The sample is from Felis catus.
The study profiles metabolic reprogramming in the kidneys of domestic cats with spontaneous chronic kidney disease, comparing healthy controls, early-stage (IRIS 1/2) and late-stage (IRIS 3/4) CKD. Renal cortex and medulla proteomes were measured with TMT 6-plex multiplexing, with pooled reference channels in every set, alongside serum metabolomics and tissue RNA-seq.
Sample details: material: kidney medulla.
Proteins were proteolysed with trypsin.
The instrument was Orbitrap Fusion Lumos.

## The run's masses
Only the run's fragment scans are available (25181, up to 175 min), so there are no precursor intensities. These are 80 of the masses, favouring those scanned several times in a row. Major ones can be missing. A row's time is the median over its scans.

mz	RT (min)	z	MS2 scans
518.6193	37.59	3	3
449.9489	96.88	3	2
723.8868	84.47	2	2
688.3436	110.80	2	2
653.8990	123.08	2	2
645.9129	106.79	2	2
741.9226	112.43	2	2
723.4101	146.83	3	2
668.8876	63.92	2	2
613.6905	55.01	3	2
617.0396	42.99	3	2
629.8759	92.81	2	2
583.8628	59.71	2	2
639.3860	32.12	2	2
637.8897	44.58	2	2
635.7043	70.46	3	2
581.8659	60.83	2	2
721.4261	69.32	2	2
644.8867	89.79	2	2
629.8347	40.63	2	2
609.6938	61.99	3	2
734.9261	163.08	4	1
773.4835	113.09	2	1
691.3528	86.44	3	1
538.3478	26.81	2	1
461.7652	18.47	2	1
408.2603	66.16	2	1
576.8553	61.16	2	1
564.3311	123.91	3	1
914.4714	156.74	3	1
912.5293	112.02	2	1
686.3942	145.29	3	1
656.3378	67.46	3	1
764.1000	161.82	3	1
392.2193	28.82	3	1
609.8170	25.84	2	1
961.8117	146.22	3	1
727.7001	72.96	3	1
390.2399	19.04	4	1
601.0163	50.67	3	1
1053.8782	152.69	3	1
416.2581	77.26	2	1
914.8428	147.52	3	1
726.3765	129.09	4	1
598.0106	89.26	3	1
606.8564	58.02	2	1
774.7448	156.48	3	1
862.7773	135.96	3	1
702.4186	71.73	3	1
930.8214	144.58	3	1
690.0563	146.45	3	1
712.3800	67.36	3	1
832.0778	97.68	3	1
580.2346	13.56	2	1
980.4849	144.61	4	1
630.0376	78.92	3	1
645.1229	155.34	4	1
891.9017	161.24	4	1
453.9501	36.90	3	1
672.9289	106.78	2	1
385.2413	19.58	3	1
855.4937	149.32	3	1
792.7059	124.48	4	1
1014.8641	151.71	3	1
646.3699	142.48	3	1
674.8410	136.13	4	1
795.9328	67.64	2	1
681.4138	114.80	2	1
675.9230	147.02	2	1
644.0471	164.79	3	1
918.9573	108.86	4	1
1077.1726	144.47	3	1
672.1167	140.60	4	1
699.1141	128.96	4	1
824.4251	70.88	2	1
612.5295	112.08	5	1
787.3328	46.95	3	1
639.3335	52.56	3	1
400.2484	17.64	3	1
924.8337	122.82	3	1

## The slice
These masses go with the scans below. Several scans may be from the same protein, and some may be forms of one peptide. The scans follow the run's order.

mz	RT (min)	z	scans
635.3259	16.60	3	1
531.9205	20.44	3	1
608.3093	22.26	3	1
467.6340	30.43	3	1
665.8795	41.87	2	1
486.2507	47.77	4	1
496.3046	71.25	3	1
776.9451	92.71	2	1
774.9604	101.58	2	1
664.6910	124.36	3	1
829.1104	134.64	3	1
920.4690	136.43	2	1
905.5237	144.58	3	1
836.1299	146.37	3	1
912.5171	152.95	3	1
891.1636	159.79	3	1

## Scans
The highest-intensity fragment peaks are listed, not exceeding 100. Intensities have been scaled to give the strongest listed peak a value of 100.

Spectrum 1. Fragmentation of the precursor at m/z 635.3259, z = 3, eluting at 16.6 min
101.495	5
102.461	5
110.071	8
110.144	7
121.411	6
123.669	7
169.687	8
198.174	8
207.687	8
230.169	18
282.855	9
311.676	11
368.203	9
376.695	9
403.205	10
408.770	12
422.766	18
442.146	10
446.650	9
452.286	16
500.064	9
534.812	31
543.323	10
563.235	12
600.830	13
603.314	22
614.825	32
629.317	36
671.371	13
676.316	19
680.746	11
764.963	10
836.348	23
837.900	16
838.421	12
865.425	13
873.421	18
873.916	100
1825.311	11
Marked peaks: 629.317 p-H2O 3+; 614.825 b6 2+; 534.812 b5 2+; 836.348 y7; 676.316 y6; 230.169 tag ion; 422.766 b3 2+; 671.371 b7 2+; 865.425 b11 2+; 563.235 y5; 403.205 y4; 110.071 immonium H
Proposed peptide: (+229.16)-K(+229.16)QESHC(+57.02)IC(+57.02)GNGR
Estimated confidence: 99%
Source protein: Alpha-2-macroglobulin (A2M, A0ABI7YCN6)

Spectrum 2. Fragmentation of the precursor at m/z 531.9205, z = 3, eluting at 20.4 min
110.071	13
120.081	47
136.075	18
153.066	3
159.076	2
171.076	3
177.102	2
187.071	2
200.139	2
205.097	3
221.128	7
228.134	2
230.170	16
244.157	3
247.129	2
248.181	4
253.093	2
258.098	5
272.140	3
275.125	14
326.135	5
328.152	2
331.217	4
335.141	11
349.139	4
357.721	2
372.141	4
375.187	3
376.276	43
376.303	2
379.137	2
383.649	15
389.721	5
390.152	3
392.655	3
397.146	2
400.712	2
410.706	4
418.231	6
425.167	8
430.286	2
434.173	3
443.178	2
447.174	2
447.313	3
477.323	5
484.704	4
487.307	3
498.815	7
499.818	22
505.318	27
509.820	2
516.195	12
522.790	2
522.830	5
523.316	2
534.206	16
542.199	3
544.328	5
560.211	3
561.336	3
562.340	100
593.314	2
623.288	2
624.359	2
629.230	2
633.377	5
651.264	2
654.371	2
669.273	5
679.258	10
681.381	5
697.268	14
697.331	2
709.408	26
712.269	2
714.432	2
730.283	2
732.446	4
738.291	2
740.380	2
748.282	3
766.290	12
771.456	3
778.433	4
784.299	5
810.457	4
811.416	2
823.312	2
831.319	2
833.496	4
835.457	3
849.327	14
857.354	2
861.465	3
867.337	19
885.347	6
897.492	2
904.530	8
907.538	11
Marked peaks: 562.340 y3; 120.081 immonium F; 376.276 y1; 505.318 y2; 709.408 y4; 867.337 b8-H2O; 136.075 immonium Y; 230.170 tag ion; 534.206 b5; 383.649 b7-H2O 2+; 275.125 b2; 697.268 b6; 110.071 immonium H; 516.195 b5-H2O; 766.290 b7-H2O; 679.258 b6-H2O; 885.347 b8; 669.273 a6; 784.299 b7; 544.328 y3-H2O; 810.457 y5; 372.141 b3-H2O; 349.139 b6 2+; 205.097 internal FG; 487.307 y2-H2O; 244.157 y2-H2O 2+; 392.655 b7 2+; 434.173 b8-H2O 2+; 390.152 b3; 857.354 a8; 447.174 b4; 187.071 internal GE; 443.178 b8 2+; 397.146 internal HDGS; 897.492 y6; 159.076 internal GE-CO; 247.129 a2; 177.102 internal FG-CO; 253.093 internal HD
Proposed peptide: HHDGSYSTFGEK(+229.16)
Estimated confidence: 99%
Source protein: Alpha-2-macroglobulin (A2M, A0ABI7YCN6)

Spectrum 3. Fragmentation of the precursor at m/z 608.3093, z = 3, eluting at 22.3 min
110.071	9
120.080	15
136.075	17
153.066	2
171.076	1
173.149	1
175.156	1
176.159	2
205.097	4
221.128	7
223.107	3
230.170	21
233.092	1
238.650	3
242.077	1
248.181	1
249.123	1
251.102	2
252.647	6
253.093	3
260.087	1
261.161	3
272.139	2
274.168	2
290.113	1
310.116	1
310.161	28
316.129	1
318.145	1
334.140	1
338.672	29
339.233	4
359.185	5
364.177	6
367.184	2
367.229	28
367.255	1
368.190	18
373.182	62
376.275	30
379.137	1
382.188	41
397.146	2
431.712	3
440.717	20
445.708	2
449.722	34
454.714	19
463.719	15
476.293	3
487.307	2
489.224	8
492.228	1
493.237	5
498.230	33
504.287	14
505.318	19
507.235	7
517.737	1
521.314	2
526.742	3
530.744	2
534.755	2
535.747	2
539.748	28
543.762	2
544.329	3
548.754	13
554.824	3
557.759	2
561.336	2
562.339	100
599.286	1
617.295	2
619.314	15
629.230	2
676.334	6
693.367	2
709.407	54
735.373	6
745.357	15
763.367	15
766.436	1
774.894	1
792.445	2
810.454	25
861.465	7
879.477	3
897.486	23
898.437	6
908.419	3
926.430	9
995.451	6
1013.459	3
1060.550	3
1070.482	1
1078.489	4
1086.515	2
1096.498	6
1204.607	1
Relative to scan 2, this peptide measures about 229.17 Da heavier. The peaks in common include that scan's y1, y2, y3, y4, y5 and y6. Moved by the same mass: that scan's b2 to 504.287, b3 to 619.314, b4 to 676.334, b5 to 763.367, b6 to 926.430.
Marked peaks: 562.339 y3; 373.182 b5-H2O 2+; 709.407 y4; 382.188 b5 2+; 498.230 b7-H2O 2+; 376.275 y1; 338.672 b4 2+; 367.229 b1; 310.161 b3 2+; 810.454 y5; 897.486 y6; 230.170 tag ion; 454.714 b6-H2O 2+; 505.318 y2; 136.075 immonium Y; 763.367 b5; 619.314 b3; 463.719 b6 2+; 120.080 immonium F; 745.357 b5-H2O; 504.287 b2; 548.754 b8-H2O 2+; 110.071 immonium H; 926.430 b6; 221.128 internal TF-CO; 507.235 b7 2+; 676.334 b4; 898.437 a6; 252.647 b2 2+; 995.451 b7-H2O; 735.373 a5; 1096.498 b8-H2O; 339.233 a1; 205.097 internal FG; 544.329 y3-H2O; 253.093 internal HD; 476.293 a2; 879.477 y6-H2O; 1060.550 y7; 908.419 b6-H2O; 1013.459 b7; 223.107 internal SY-CO; 487.307 y2-H2O; 792.445 y5-H2O; 251.102 internal SY; 557.759 b8 2+; 397.146 internal HDGS; 249.123 internal TF; 260.087 internal DGS; 1204.607 y9; 233.092 internal SY-H2O; 334.140 internal FGE; 316.129 internal FGE-H2O; 242.077 internal DGS-H2O; 310.116 internal HDG
Proposed peptide: (+229.16)-HHDGSYSTFGEK(+229.16)
Estimated confidence: 99%
Source protein: Alpha-2-macroglobulin (A2M, A0ABI7YCN6)

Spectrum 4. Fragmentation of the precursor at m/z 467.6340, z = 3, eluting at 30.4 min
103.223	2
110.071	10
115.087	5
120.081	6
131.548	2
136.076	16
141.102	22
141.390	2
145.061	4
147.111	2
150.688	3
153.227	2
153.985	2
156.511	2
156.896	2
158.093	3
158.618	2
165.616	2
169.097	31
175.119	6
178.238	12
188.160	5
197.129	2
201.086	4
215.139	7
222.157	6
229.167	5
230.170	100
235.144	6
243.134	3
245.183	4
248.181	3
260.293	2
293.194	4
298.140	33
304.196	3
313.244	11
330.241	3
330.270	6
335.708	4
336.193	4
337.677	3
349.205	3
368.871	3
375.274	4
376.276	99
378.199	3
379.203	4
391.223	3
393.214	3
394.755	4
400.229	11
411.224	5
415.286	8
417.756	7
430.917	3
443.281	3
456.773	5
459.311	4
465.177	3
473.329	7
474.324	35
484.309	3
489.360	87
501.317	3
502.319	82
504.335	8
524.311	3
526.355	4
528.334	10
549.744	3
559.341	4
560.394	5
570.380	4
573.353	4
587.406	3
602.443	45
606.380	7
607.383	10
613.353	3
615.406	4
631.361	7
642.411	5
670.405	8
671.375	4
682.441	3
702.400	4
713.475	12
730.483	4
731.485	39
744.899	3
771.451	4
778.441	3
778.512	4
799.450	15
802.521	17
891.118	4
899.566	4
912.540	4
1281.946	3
Marked peaks: none made
Proposed peptide: unidentified

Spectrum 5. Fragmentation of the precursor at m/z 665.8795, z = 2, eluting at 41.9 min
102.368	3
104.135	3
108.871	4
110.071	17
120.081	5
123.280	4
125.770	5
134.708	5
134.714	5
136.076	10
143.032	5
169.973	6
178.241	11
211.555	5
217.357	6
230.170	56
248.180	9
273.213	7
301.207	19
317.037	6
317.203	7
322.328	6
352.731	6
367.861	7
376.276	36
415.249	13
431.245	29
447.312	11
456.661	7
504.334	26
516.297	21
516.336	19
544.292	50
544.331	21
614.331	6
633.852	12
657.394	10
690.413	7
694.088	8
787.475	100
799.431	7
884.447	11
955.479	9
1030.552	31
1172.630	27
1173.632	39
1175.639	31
Marked peaks: 230.170 tag ion; 544.292 b4; 376.276 y1; 1030.552 y8; 504.334 y3; 516.297 a4; 301.207 b1; 415.249 b3; 447.312 y2; 884.447 b7; 955.479 b8; 273.213 a1; 690.413 y4
Proposed peptide: (+229.16)-AGGEPWGAK(+229.16)
Estimated confidence: 99%
Source protein: DBC1/CARP1 catalytically inactive NUDIX hydrolase domain-containing protein (CCAR2, A0ABI8A8M2)

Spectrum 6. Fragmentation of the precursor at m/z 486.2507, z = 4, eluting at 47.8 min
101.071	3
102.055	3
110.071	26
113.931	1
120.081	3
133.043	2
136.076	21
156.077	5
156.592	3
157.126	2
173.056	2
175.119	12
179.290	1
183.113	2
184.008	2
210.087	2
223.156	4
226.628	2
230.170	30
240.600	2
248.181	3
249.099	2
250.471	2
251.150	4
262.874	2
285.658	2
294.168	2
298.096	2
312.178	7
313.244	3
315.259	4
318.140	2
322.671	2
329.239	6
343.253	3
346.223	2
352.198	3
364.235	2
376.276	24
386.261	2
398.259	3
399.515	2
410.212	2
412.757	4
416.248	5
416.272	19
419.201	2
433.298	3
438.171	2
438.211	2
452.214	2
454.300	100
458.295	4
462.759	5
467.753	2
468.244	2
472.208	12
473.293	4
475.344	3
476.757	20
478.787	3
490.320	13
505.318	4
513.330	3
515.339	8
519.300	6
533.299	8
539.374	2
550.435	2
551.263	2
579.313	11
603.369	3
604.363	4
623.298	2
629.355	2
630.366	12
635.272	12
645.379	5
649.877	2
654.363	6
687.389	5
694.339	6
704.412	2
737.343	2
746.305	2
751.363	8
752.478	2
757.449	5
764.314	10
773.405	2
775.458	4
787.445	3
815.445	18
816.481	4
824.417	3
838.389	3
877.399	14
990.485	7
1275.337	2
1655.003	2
Marked peaks: 230.170 tag ion; 110.071 immonium H; 136.076 immonium Y; 476.757 b7 2+; 416.272 b2; 815.445 b6; 877.399 y6; 472.208 y3; 630.366 b4; 175.119 y1; 635.272 y4; 764.314 y5; 515.339 b3; 533.299 b8 2+; 312.178 y2; 990.485 y7; 654.363 b10 2+; 329.239 b1; 687.389 b5; 398.259 b2-H2O; 102.055 immonium E; 156.592 y2 2+; 101.071 immonium Q; 746.305 y5-H2O; 133.043 immonium C(cam); 364.235 internal HLL; 294.168 y2-H2O; 419.201 y9 3+; 467.753 b7-H2O 2+; 468.244 b7-NH3 2+; 438.211 y10 3+; 318.140 y4 2+; 438.171 internal DGQH
Proposed peptide: (+229.16)-VSVDGQHLLEYC(+57.02)HR
Estimated confidence: 99%
Source protein: Galectin (M3WB02)

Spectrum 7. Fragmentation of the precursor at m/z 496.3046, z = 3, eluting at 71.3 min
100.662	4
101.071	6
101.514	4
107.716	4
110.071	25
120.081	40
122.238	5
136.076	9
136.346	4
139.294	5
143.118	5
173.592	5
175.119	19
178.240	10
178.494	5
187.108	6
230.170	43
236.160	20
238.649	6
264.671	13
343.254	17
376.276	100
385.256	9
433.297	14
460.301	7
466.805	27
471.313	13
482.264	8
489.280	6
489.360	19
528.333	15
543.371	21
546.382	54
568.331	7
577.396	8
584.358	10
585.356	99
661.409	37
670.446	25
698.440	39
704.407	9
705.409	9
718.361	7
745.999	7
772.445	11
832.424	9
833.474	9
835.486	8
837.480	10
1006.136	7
Marked peaks: 376.276 y1; 585.356 b4; 546.382 y3; 230.170 tag ion; 698.440 b5; 661.409 y4; 670.446 a5; 489.360 y2; 343.254 b1; 528.333 b3; 471.313 b2; 772.445 y5-NH3; 568.331 b4-NH3; 101.071 immonium Q
Proposed peptide: (+229.16)-IQGGLQDGLK(+229.16)
Estimated confidence: 99%
Source protein: Galectin (M3WB02)

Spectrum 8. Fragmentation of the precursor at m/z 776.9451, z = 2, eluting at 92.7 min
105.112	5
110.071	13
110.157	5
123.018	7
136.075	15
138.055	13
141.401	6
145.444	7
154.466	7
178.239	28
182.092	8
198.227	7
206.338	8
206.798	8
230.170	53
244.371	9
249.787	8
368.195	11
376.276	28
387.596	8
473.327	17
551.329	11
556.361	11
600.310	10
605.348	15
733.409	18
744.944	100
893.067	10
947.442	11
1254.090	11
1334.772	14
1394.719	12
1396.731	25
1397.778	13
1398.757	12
Marked peaks: 744.944 p-CH4SO 2+; 230.170 tag ion; 376.276 y1; 733.409 b4; 473.327 y2; 605.348 b3
Proposed peptide: (+229.16)-FEVQVTM(+15.99)PK(+229.16)
Estimated confidence: 90%
Source protein: Alpha-2-macroglobulin (A2M, A0ABI7YCN6)

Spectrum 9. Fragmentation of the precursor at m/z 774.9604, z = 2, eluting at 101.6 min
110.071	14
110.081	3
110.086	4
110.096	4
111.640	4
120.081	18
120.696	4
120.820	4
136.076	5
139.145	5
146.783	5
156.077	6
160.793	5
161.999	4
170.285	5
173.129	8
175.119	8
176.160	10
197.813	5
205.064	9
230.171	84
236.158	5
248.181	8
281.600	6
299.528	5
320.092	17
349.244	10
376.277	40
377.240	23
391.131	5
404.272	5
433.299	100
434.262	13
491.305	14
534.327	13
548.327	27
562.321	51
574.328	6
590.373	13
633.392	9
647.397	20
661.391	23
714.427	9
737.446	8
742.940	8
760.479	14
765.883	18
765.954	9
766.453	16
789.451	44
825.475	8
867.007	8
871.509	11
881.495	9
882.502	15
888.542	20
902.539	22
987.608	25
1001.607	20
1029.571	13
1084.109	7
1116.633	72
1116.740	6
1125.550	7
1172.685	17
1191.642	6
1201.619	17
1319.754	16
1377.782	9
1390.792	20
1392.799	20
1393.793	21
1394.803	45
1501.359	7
Marked peaks: 433.299 y2; 230.171 tag ion; 1116.633 b8; 562.321 b3; 789.451 b5; 376.277 y1; 548.327 y3; 987.608 y7; 377.240 b1; 661.391 b4; 902.539 b6; 1001.607 b7; 647.397 y4; 888.542 y6; 120.081 immonium F; 1172.685 y9; 766.453 p-NH3 2+; 760.479 y5; 534.327 a3; 434.262 b2; 871.509 y6-NH3; 349.244 a1; 765.954 p-H2O 2+; 633.392 a4
Proposed peptide: (+229.16)-FGQVQLVDGK(+229.16)
Estimated confidence: 99%
Source protein: Alpha-2-macroglobulin (A2M, A0ABI7YCN6)

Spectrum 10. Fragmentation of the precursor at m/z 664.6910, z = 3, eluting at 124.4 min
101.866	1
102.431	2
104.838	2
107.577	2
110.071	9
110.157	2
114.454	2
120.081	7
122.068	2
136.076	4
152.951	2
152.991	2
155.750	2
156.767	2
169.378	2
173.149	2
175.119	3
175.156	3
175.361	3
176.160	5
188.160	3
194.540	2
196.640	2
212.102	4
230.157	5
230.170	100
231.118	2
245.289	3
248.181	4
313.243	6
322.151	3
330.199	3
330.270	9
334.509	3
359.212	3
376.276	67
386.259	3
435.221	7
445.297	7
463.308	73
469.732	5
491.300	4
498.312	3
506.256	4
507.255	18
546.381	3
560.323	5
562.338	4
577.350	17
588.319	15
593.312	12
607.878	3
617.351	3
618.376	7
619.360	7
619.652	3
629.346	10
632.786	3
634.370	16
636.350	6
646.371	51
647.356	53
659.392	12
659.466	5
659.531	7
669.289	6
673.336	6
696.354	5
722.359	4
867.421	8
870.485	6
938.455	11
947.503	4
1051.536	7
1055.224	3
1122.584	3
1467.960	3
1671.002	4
Marked peaks: 230.170 tag ion; 376.276 y1; 659.392 y4; 938.455 b7; 867.421 b6; 1051.536 b8; 120.081 immonium F; 870.485 y6; 696.354 b4; 491.300 y2; 562.338 y3; 1122.584 b9; 330.199 y4 2+
Proposed peptide: (+229.16)-DGFFGNALAPNPADK(+229.16)
Estimated confidence: 99%
Source protein: Laminin subunit gamma 1 (LAMC1, A0ABI7WDT1)

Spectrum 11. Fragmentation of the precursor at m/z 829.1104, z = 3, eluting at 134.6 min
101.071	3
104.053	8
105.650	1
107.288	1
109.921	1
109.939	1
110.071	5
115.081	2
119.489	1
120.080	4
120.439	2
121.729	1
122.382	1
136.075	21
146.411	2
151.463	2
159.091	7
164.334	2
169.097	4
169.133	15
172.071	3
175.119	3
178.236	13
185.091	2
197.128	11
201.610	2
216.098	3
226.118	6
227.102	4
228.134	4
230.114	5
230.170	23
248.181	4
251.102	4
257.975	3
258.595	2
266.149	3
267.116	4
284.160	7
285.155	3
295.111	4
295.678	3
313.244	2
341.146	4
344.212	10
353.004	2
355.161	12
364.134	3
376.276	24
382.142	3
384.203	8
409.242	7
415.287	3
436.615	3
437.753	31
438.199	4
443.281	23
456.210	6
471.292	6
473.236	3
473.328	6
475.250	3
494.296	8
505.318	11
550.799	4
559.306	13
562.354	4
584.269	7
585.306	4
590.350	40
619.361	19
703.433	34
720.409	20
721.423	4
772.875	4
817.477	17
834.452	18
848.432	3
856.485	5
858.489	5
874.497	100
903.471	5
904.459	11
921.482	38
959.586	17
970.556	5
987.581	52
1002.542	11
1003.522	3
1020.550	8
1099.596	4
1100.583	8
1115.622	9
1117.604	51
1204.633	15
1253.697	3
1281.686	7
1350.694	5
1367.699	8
Marked peaks: 874.497 b6; 987.581 b7; 1117.604 y8; 590.350 b3; 921.482 y6; 703.433 b4; 376.276 y1; 230.170 tag ion; 443.281 b2; 136.075 immonium Y; 720.409 y4; 619.361 y3; 834.452 y5; 959.586 a7; 817.477 b5; 1204.633 y9; 169.133 internal PV-CO; 559.306 y8 2+; 197.128 internal PV; 1002.542 y7-H2O; 505.318 y2; 904.459 y6-NH3; 344.212 b1; 1020.550 y7; 1100.583 y8-NH3; 1367.699 y10; 104.053 immonium M; 284.160 internal SPV; 1281.686 b9; 903.471 y6-H2O; 970.556 b7-NH3; 856.485 b6-H2O; 267.116 internal MY-CO; 251.102 internal YS; 562.354 a3; 120.080 immonium F; 228.134 internal IN; 295.111 internal MY; 1099.596 y8-H2O; 1253.697 a9; 364.134 internal MYS-H2O; 1003.522 y7-NH3; 415.287 a2; 382.142 internal MYS; 216.098 internal NT; 172.071 internal NG; 266.149 internal SPV-H2O; 285.155 internal ING; 185.091 internal SP
Proposed peptide: (+229.16)-NVFINGIMYSPVSNTNEK(+229.16)
Estimated confidence: 99%
Source protein: Alpha-2-macroglobulin (A2M, A0ABI7YCN6)

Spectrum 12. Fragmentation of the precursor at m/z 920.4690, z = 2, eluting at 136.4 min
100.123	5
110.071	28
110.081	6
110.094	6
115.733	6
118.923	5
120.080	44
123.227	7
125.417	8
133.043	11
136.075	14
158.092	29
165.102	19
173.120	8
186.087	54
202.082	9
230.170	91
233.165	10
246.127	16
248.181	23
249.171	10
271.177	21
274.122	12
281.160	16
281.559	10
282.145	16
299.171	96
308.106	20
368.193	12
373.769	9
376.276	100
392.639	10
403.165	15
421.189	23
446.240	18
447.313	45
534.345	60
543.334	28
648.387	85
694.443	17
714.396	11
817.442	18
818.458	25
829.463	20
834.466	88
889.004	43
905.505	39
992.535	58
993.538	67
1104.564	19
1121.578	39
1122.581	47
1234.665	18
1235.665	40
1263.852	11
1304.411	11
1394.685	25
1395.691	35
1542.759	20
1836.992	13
Marked peaks: 376.276 y1; 299.171 b3; 230.170 tag ion; 834.466 y5; 648.387 y4; 993.538 y7 M+1; 534.345 y3; 992.535 y7; 186.087 b2; 1122.581 y8 M+1; 447.313 y2; 120.080 immonium F; 1121.578 y8; 905.505 y6; 1395.691 y10 M+1; 158.092 a2; 1394.685 y10; 421.189 internal LFC(+57.02); 271.177 a3; 308.106 internal FC(+57.02); 446.240 b4; 1234.665 y9; 817.442 y5-NH3; 246.127 internal C(+57.02)L-CO; 281.160 b3-H2O; 282.145 b3-NH3; 403.165 internal C(+57.02)LE; 274.122 internal C(+57.02)L; 133.043 immonium C(cam); 202.082 internal NS
Proposed peptide: NALFC(+57.02)LESAWNSAK(+229.16)
Estimated confidence: 99%
Source protein: Alpha-2-macroglobulin (A2M, A0ABI7YCN6)

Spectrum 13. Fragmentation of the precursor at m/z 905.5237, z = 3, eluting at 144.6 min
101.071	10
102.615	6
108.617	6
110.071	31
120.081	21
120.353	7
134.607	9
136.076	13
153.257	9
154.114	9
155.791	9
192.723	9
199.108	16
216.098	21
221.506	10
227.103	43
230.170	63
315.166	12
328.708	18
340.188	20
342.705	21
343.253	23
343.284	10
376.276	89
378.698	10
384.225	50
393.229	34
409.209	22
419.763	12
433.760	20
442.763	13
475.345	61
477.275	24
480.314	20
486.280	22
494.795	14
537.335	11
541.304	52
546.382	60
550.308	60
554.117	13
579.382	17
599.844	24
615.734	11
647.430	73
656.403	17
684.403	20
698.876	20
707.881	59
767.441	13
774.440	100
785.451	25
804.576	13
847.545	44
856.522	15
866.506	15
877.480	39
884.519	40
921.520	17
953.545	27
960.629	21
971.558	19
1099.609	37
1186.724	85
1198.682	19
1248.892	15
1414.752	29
Marked peaks: 376.276 y1; 1186.724 y9; 647.430 y4; 230.170 tag ion; 475.345 y2; 546.382 y3; 550.308 b8 2+; 707.881 b11 2+; 541.304 b8-H2O 2+; 384.225 b5-H2O 2+; 847.545 y6; 227.103 internal PE; 884.519 b6; 1099.609 b8; 393.229 b5 2+; 110.071 immonium H; 1414.752 b11; 953.545 b7-H2O; 785.451 b5; 477.275 b7-H2O 2+; 599.844 b9 2+; 343.253 b1; 486.280 b7 2+; 216.098 internal SQ; 960.629 y7; 342.705 b4 2+; 120.081 immonium F; 340.188 internal IPE; 480.314 b2; 433.760 b6-H2O 2+; 698.876 b11-H2O 2+; 684.403 b4; 971.558 b7; 1198.682 b9; 199.108 internal PE-CO; 856.522 a6; 866.506 b6-H2O; 442.763 b6 2+; 767.441 b5-H2O; 315.166 internal VSQ; 537.335 b3; 101.071 immonium Q
Proposed peptide: (+229.16)-IHGFTVSQVTDIPELSLTAVK(+229.16) picked at isotope +1
Estimated confidence: 99%
Source protein: Pitrilysin metalloproteinase 1 (PITRM1, A0ABI7Z466)

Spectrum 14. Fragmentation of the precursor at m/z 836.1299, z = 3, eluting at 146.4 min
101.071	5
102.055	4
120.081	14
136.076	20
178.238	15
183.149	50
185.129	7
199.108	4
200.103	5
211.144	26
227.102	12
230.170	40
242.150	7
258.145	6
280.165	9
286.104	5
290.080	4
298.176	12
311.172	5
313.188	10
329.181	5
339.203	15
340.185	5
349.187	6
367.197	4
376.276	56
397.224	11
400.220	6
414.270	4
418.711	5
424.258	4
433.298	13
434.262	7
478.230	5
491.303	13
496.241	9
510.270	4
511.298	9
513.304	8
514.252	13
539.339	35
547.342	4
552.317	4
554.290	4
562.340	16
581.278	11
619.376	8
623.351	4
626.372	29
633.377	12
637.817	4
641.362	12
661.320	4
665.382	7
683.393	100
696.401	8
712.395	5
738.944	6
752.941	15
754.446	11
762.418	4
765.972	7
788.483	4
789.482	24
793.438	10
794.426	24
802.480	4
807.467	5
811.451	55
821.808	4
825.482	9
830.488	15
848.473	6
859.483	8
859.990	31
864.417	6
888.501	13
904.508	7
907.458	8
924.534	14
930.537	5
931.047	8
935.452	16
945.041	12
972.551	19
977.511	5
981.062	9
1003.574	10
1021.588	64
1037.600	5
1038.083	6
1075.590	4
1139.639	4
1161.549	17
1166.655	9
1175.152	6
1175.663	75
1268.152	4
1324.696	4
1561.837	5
Marked peaks: 683.393 y4; 1021.588 y7; 376.276 y1; 811.451 y5; 183.149 internal PL-CO; 230.170 tag ion; 539.339 y2; 626.372 y3; 211.144 internal PL; 794.426 y5-NH3; 136.076 immonium Y; 972.551 b10; 339.203 internal PIQ; 120.081 immonium F; 924.534 y6; 514.252 internal PLSSE; 227.102 internal EP; 641.362 b7; 298.176 internal PLS; 397.224 y5-H2O 2+; 754.446 b8; 793.438 y5-H2O; 313.188 internal LAQ; 1003.574 y7-H2O; 825.482 b9; 511.298 y7 2+; 280.165 internal PLS-H2O; 513.304 b6; 665.382 y4-H2O; 242.150 internal QL; 185.129 b2; 258.145 internal SGL; 101.071 immonium Q; 311.172 b4-H2O; 807.467 b9-H2O; 329.181 b4; 340.185 internal EPI; 200.103 internal AQ; 623.351 b7-H2O; 199.108 internal EP-CO; 1324.696 y10; 102.055 immonium E; 424.258 b5-H2O
Proposed peptide: LASGLAQLAFPLSSEPIQGSYK(+229.16)
Estimated confidence: 99%
Source protein: Alpha-2-macroglobulin (A2M, A0ABI7YCN6)

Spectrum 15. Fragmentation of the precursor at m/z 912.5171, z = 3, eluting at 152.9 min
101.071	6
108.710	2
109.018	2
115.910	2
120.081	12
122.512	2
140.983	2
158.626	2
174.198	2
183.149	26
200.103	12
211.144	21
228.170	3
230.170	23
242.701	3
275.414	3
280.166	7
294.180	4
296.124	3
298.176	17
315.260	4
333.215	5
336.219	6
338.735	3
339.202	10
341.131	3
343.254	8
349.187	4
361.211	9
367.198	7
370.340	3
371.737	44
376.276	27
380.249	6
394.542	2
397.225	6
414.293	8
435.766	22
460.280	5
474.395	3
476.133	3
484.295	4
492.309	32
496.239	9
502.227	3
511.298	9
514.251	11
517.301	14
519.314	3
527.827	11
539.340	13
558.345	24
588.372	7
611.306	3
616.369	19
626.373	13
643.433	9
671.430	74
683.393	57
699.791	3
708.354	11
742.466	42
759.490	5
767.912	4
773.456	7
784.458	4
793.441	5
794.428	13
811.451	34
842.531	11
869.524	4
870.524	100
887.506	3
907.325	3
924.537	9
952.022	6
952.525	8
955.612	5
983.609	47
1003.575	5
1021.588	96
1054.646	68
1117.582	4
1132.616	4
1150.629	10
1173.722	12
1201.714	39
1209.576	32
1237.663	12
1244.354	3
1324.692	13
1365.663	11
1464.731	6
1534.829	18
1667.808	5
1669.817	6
Relative to scan 14, the neutral mass is about 229.16 Da heavier. Recurring here: that scan's y2, y3, y4, y5, y6, y7, y7 2+ and y10. Shifted by that mass: that scan's b2 to 414.293, b4 to 558.345, b6 to 742.466, b7 to 870.524, b8 to 983.609.
Marked peaks: 870.524 b7; 1021.588 y7; 671.430 b5; 1054.646 b9; 683.393 y4; 983.609 b8; 742.466 b6; 1201.714 b10; 811.451 y5; 376.276 y1; 183.149 internal PL-CO; 558.345 b4; 230.170 tag ion; 211.144 internal PL; 1534.829 y12; 298.176 internal PLS; 794.428 y5-NH3; 626.373 y3; 539.340 y2; 1324.692 y10; 120.081 immonium F; 200.103 internal AQ; 1237.663 y9; 1173.722 a10; 514.251 internal PLSSE; 842.531 a7; 1150.629 y8; 339.202 internal PIQ; 924.537 y6; 511.298 y7 2+; 643.433 a5; 414.293 b2; 343.254 b1; 280.166 internal PLS-H2O; 397.225 y5-H2O 2+; 101.071 immonium Q; 793.441 y5-H2O; 955.612 a8; 1003.575 y7-H2O; 1132.616 y8-H2O; 315.260 a1; 611.306 internal PLSSEP
Proposed peptide: (+229.16)-LASGLAQLAFPLSSEPIQGSYK(+229.16)
Estimated confidence: 99%
Source protein: Alpha-2-macroglobulin (A2M, A0ABI7YCN6)
Apparently also in the isolation window: (+229.16)-MVGVPAAFDMMLTGR [z=2] - 460.280 b2; 517.301 b3; 616.369 b4; 708.354 y6; 784.458 b6; 1209.576 y11; 1365.663 y13; 1464.731 y14

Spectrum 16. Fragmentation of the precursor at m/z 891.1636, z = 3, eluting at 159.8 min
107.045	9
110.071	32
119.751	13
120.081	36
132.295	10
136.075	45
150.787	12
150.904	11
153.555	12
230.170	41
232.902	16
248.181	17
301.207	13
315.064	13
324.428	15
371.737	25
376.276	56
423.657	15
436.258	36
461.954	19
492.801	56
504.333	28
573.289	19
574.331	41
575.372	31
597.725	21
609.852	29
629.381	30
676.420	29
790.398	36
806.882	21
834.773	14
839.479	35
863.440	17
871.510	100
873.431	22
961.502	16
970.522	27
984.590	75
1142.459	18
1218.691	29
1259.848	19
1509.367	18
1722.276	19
Marked peaks: 871.510 b6; 984.590 b7; 376.276 y1; 136.075 immonium Y; 230.170 tag ion; 839.479 y5; 575.372 y3; 629.381 b4; 676.420 y4; 1218.691 b9; 504.333 y2; 970.522 y6
Proposed peptide: (+229.16)-GTQLLEIYALEIQMYTAQK(+229.16)
Estimated confidence: 99%
Source protein: COP9 signalosome complex subunit 2 (COPS2, A0ABI7YC78)

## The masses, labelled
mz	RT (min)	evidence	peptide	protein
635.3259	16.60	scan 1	(+229.16)-K(+229.16)QESHC(+57.02)IC(+57.02)GNGR	A2M
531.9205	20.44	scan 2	HHDGSYSTFGEK(+229.16)	A2M
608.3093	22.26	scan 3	(+229.16)-HHDGSYSTFGEK(+229.16)	A2M
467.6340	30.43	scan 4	unknown	-
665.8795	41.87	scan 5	(+229.16)-AGGEPWGAK(+229.16)	CCAR2
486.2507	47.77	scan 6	(+229.16)-VSVDGQHLLEYC(+57.02)HR	Galectin (M3WB02)
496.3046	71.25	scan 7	(+229.16)-IQGGLQDGLK(+229.16)	Galectin (M3WB02)
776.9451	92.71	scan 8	(+229.16)-FEVQVTM(+15.99)PK(+229.16)	A2M
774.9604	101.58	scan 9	(+229.16)-FGQVQLVDGK(+229.16)	A2M
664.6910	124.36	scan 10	(+229.16)-DGFFGNALAPNPADK(+229.16)	LAMC1
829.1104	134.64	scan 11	(+229.16)-NVFINGIMYSPVSNTNEK(+229.16)	A2M
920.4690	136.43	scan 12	NALFC(+57.02)LESAWNSAK(+229.16)	A2M
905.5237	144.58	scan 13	(+229.16)-IHGFTVSQVTDIPELSLTAVK(+229.16) picked at isotope +1	PITRM1
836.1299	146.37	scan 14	LASGLAQLAFPLSSEPIQGSYK(+229.16)	A2M
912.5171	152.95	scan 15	(+229.16)-LASGLAQLAFPLSSEPIQGSYK(+229.16)	A2M
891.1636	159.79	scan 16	(+229.16)-GTQLLEIYALEIQMYTAQK(+229.16)	COPS2

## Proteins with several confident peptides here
- Scans 1, 2, 3, 8, 9, 11, 12, 14 and 15: 7 peptides of Alpha-2-macroglobulin (A2M, A0ABI7YCN6). These scans cover residues 172-193, 218-226, 355-364, 638-655, 832-843, 1010-1021 and 1113-1126 of its 1464 residues.
- Scans 6 and 7: 2 peptides of Galectin (M3WB02). These scans cover residues 21-30 and 320-333 of its 356 residues.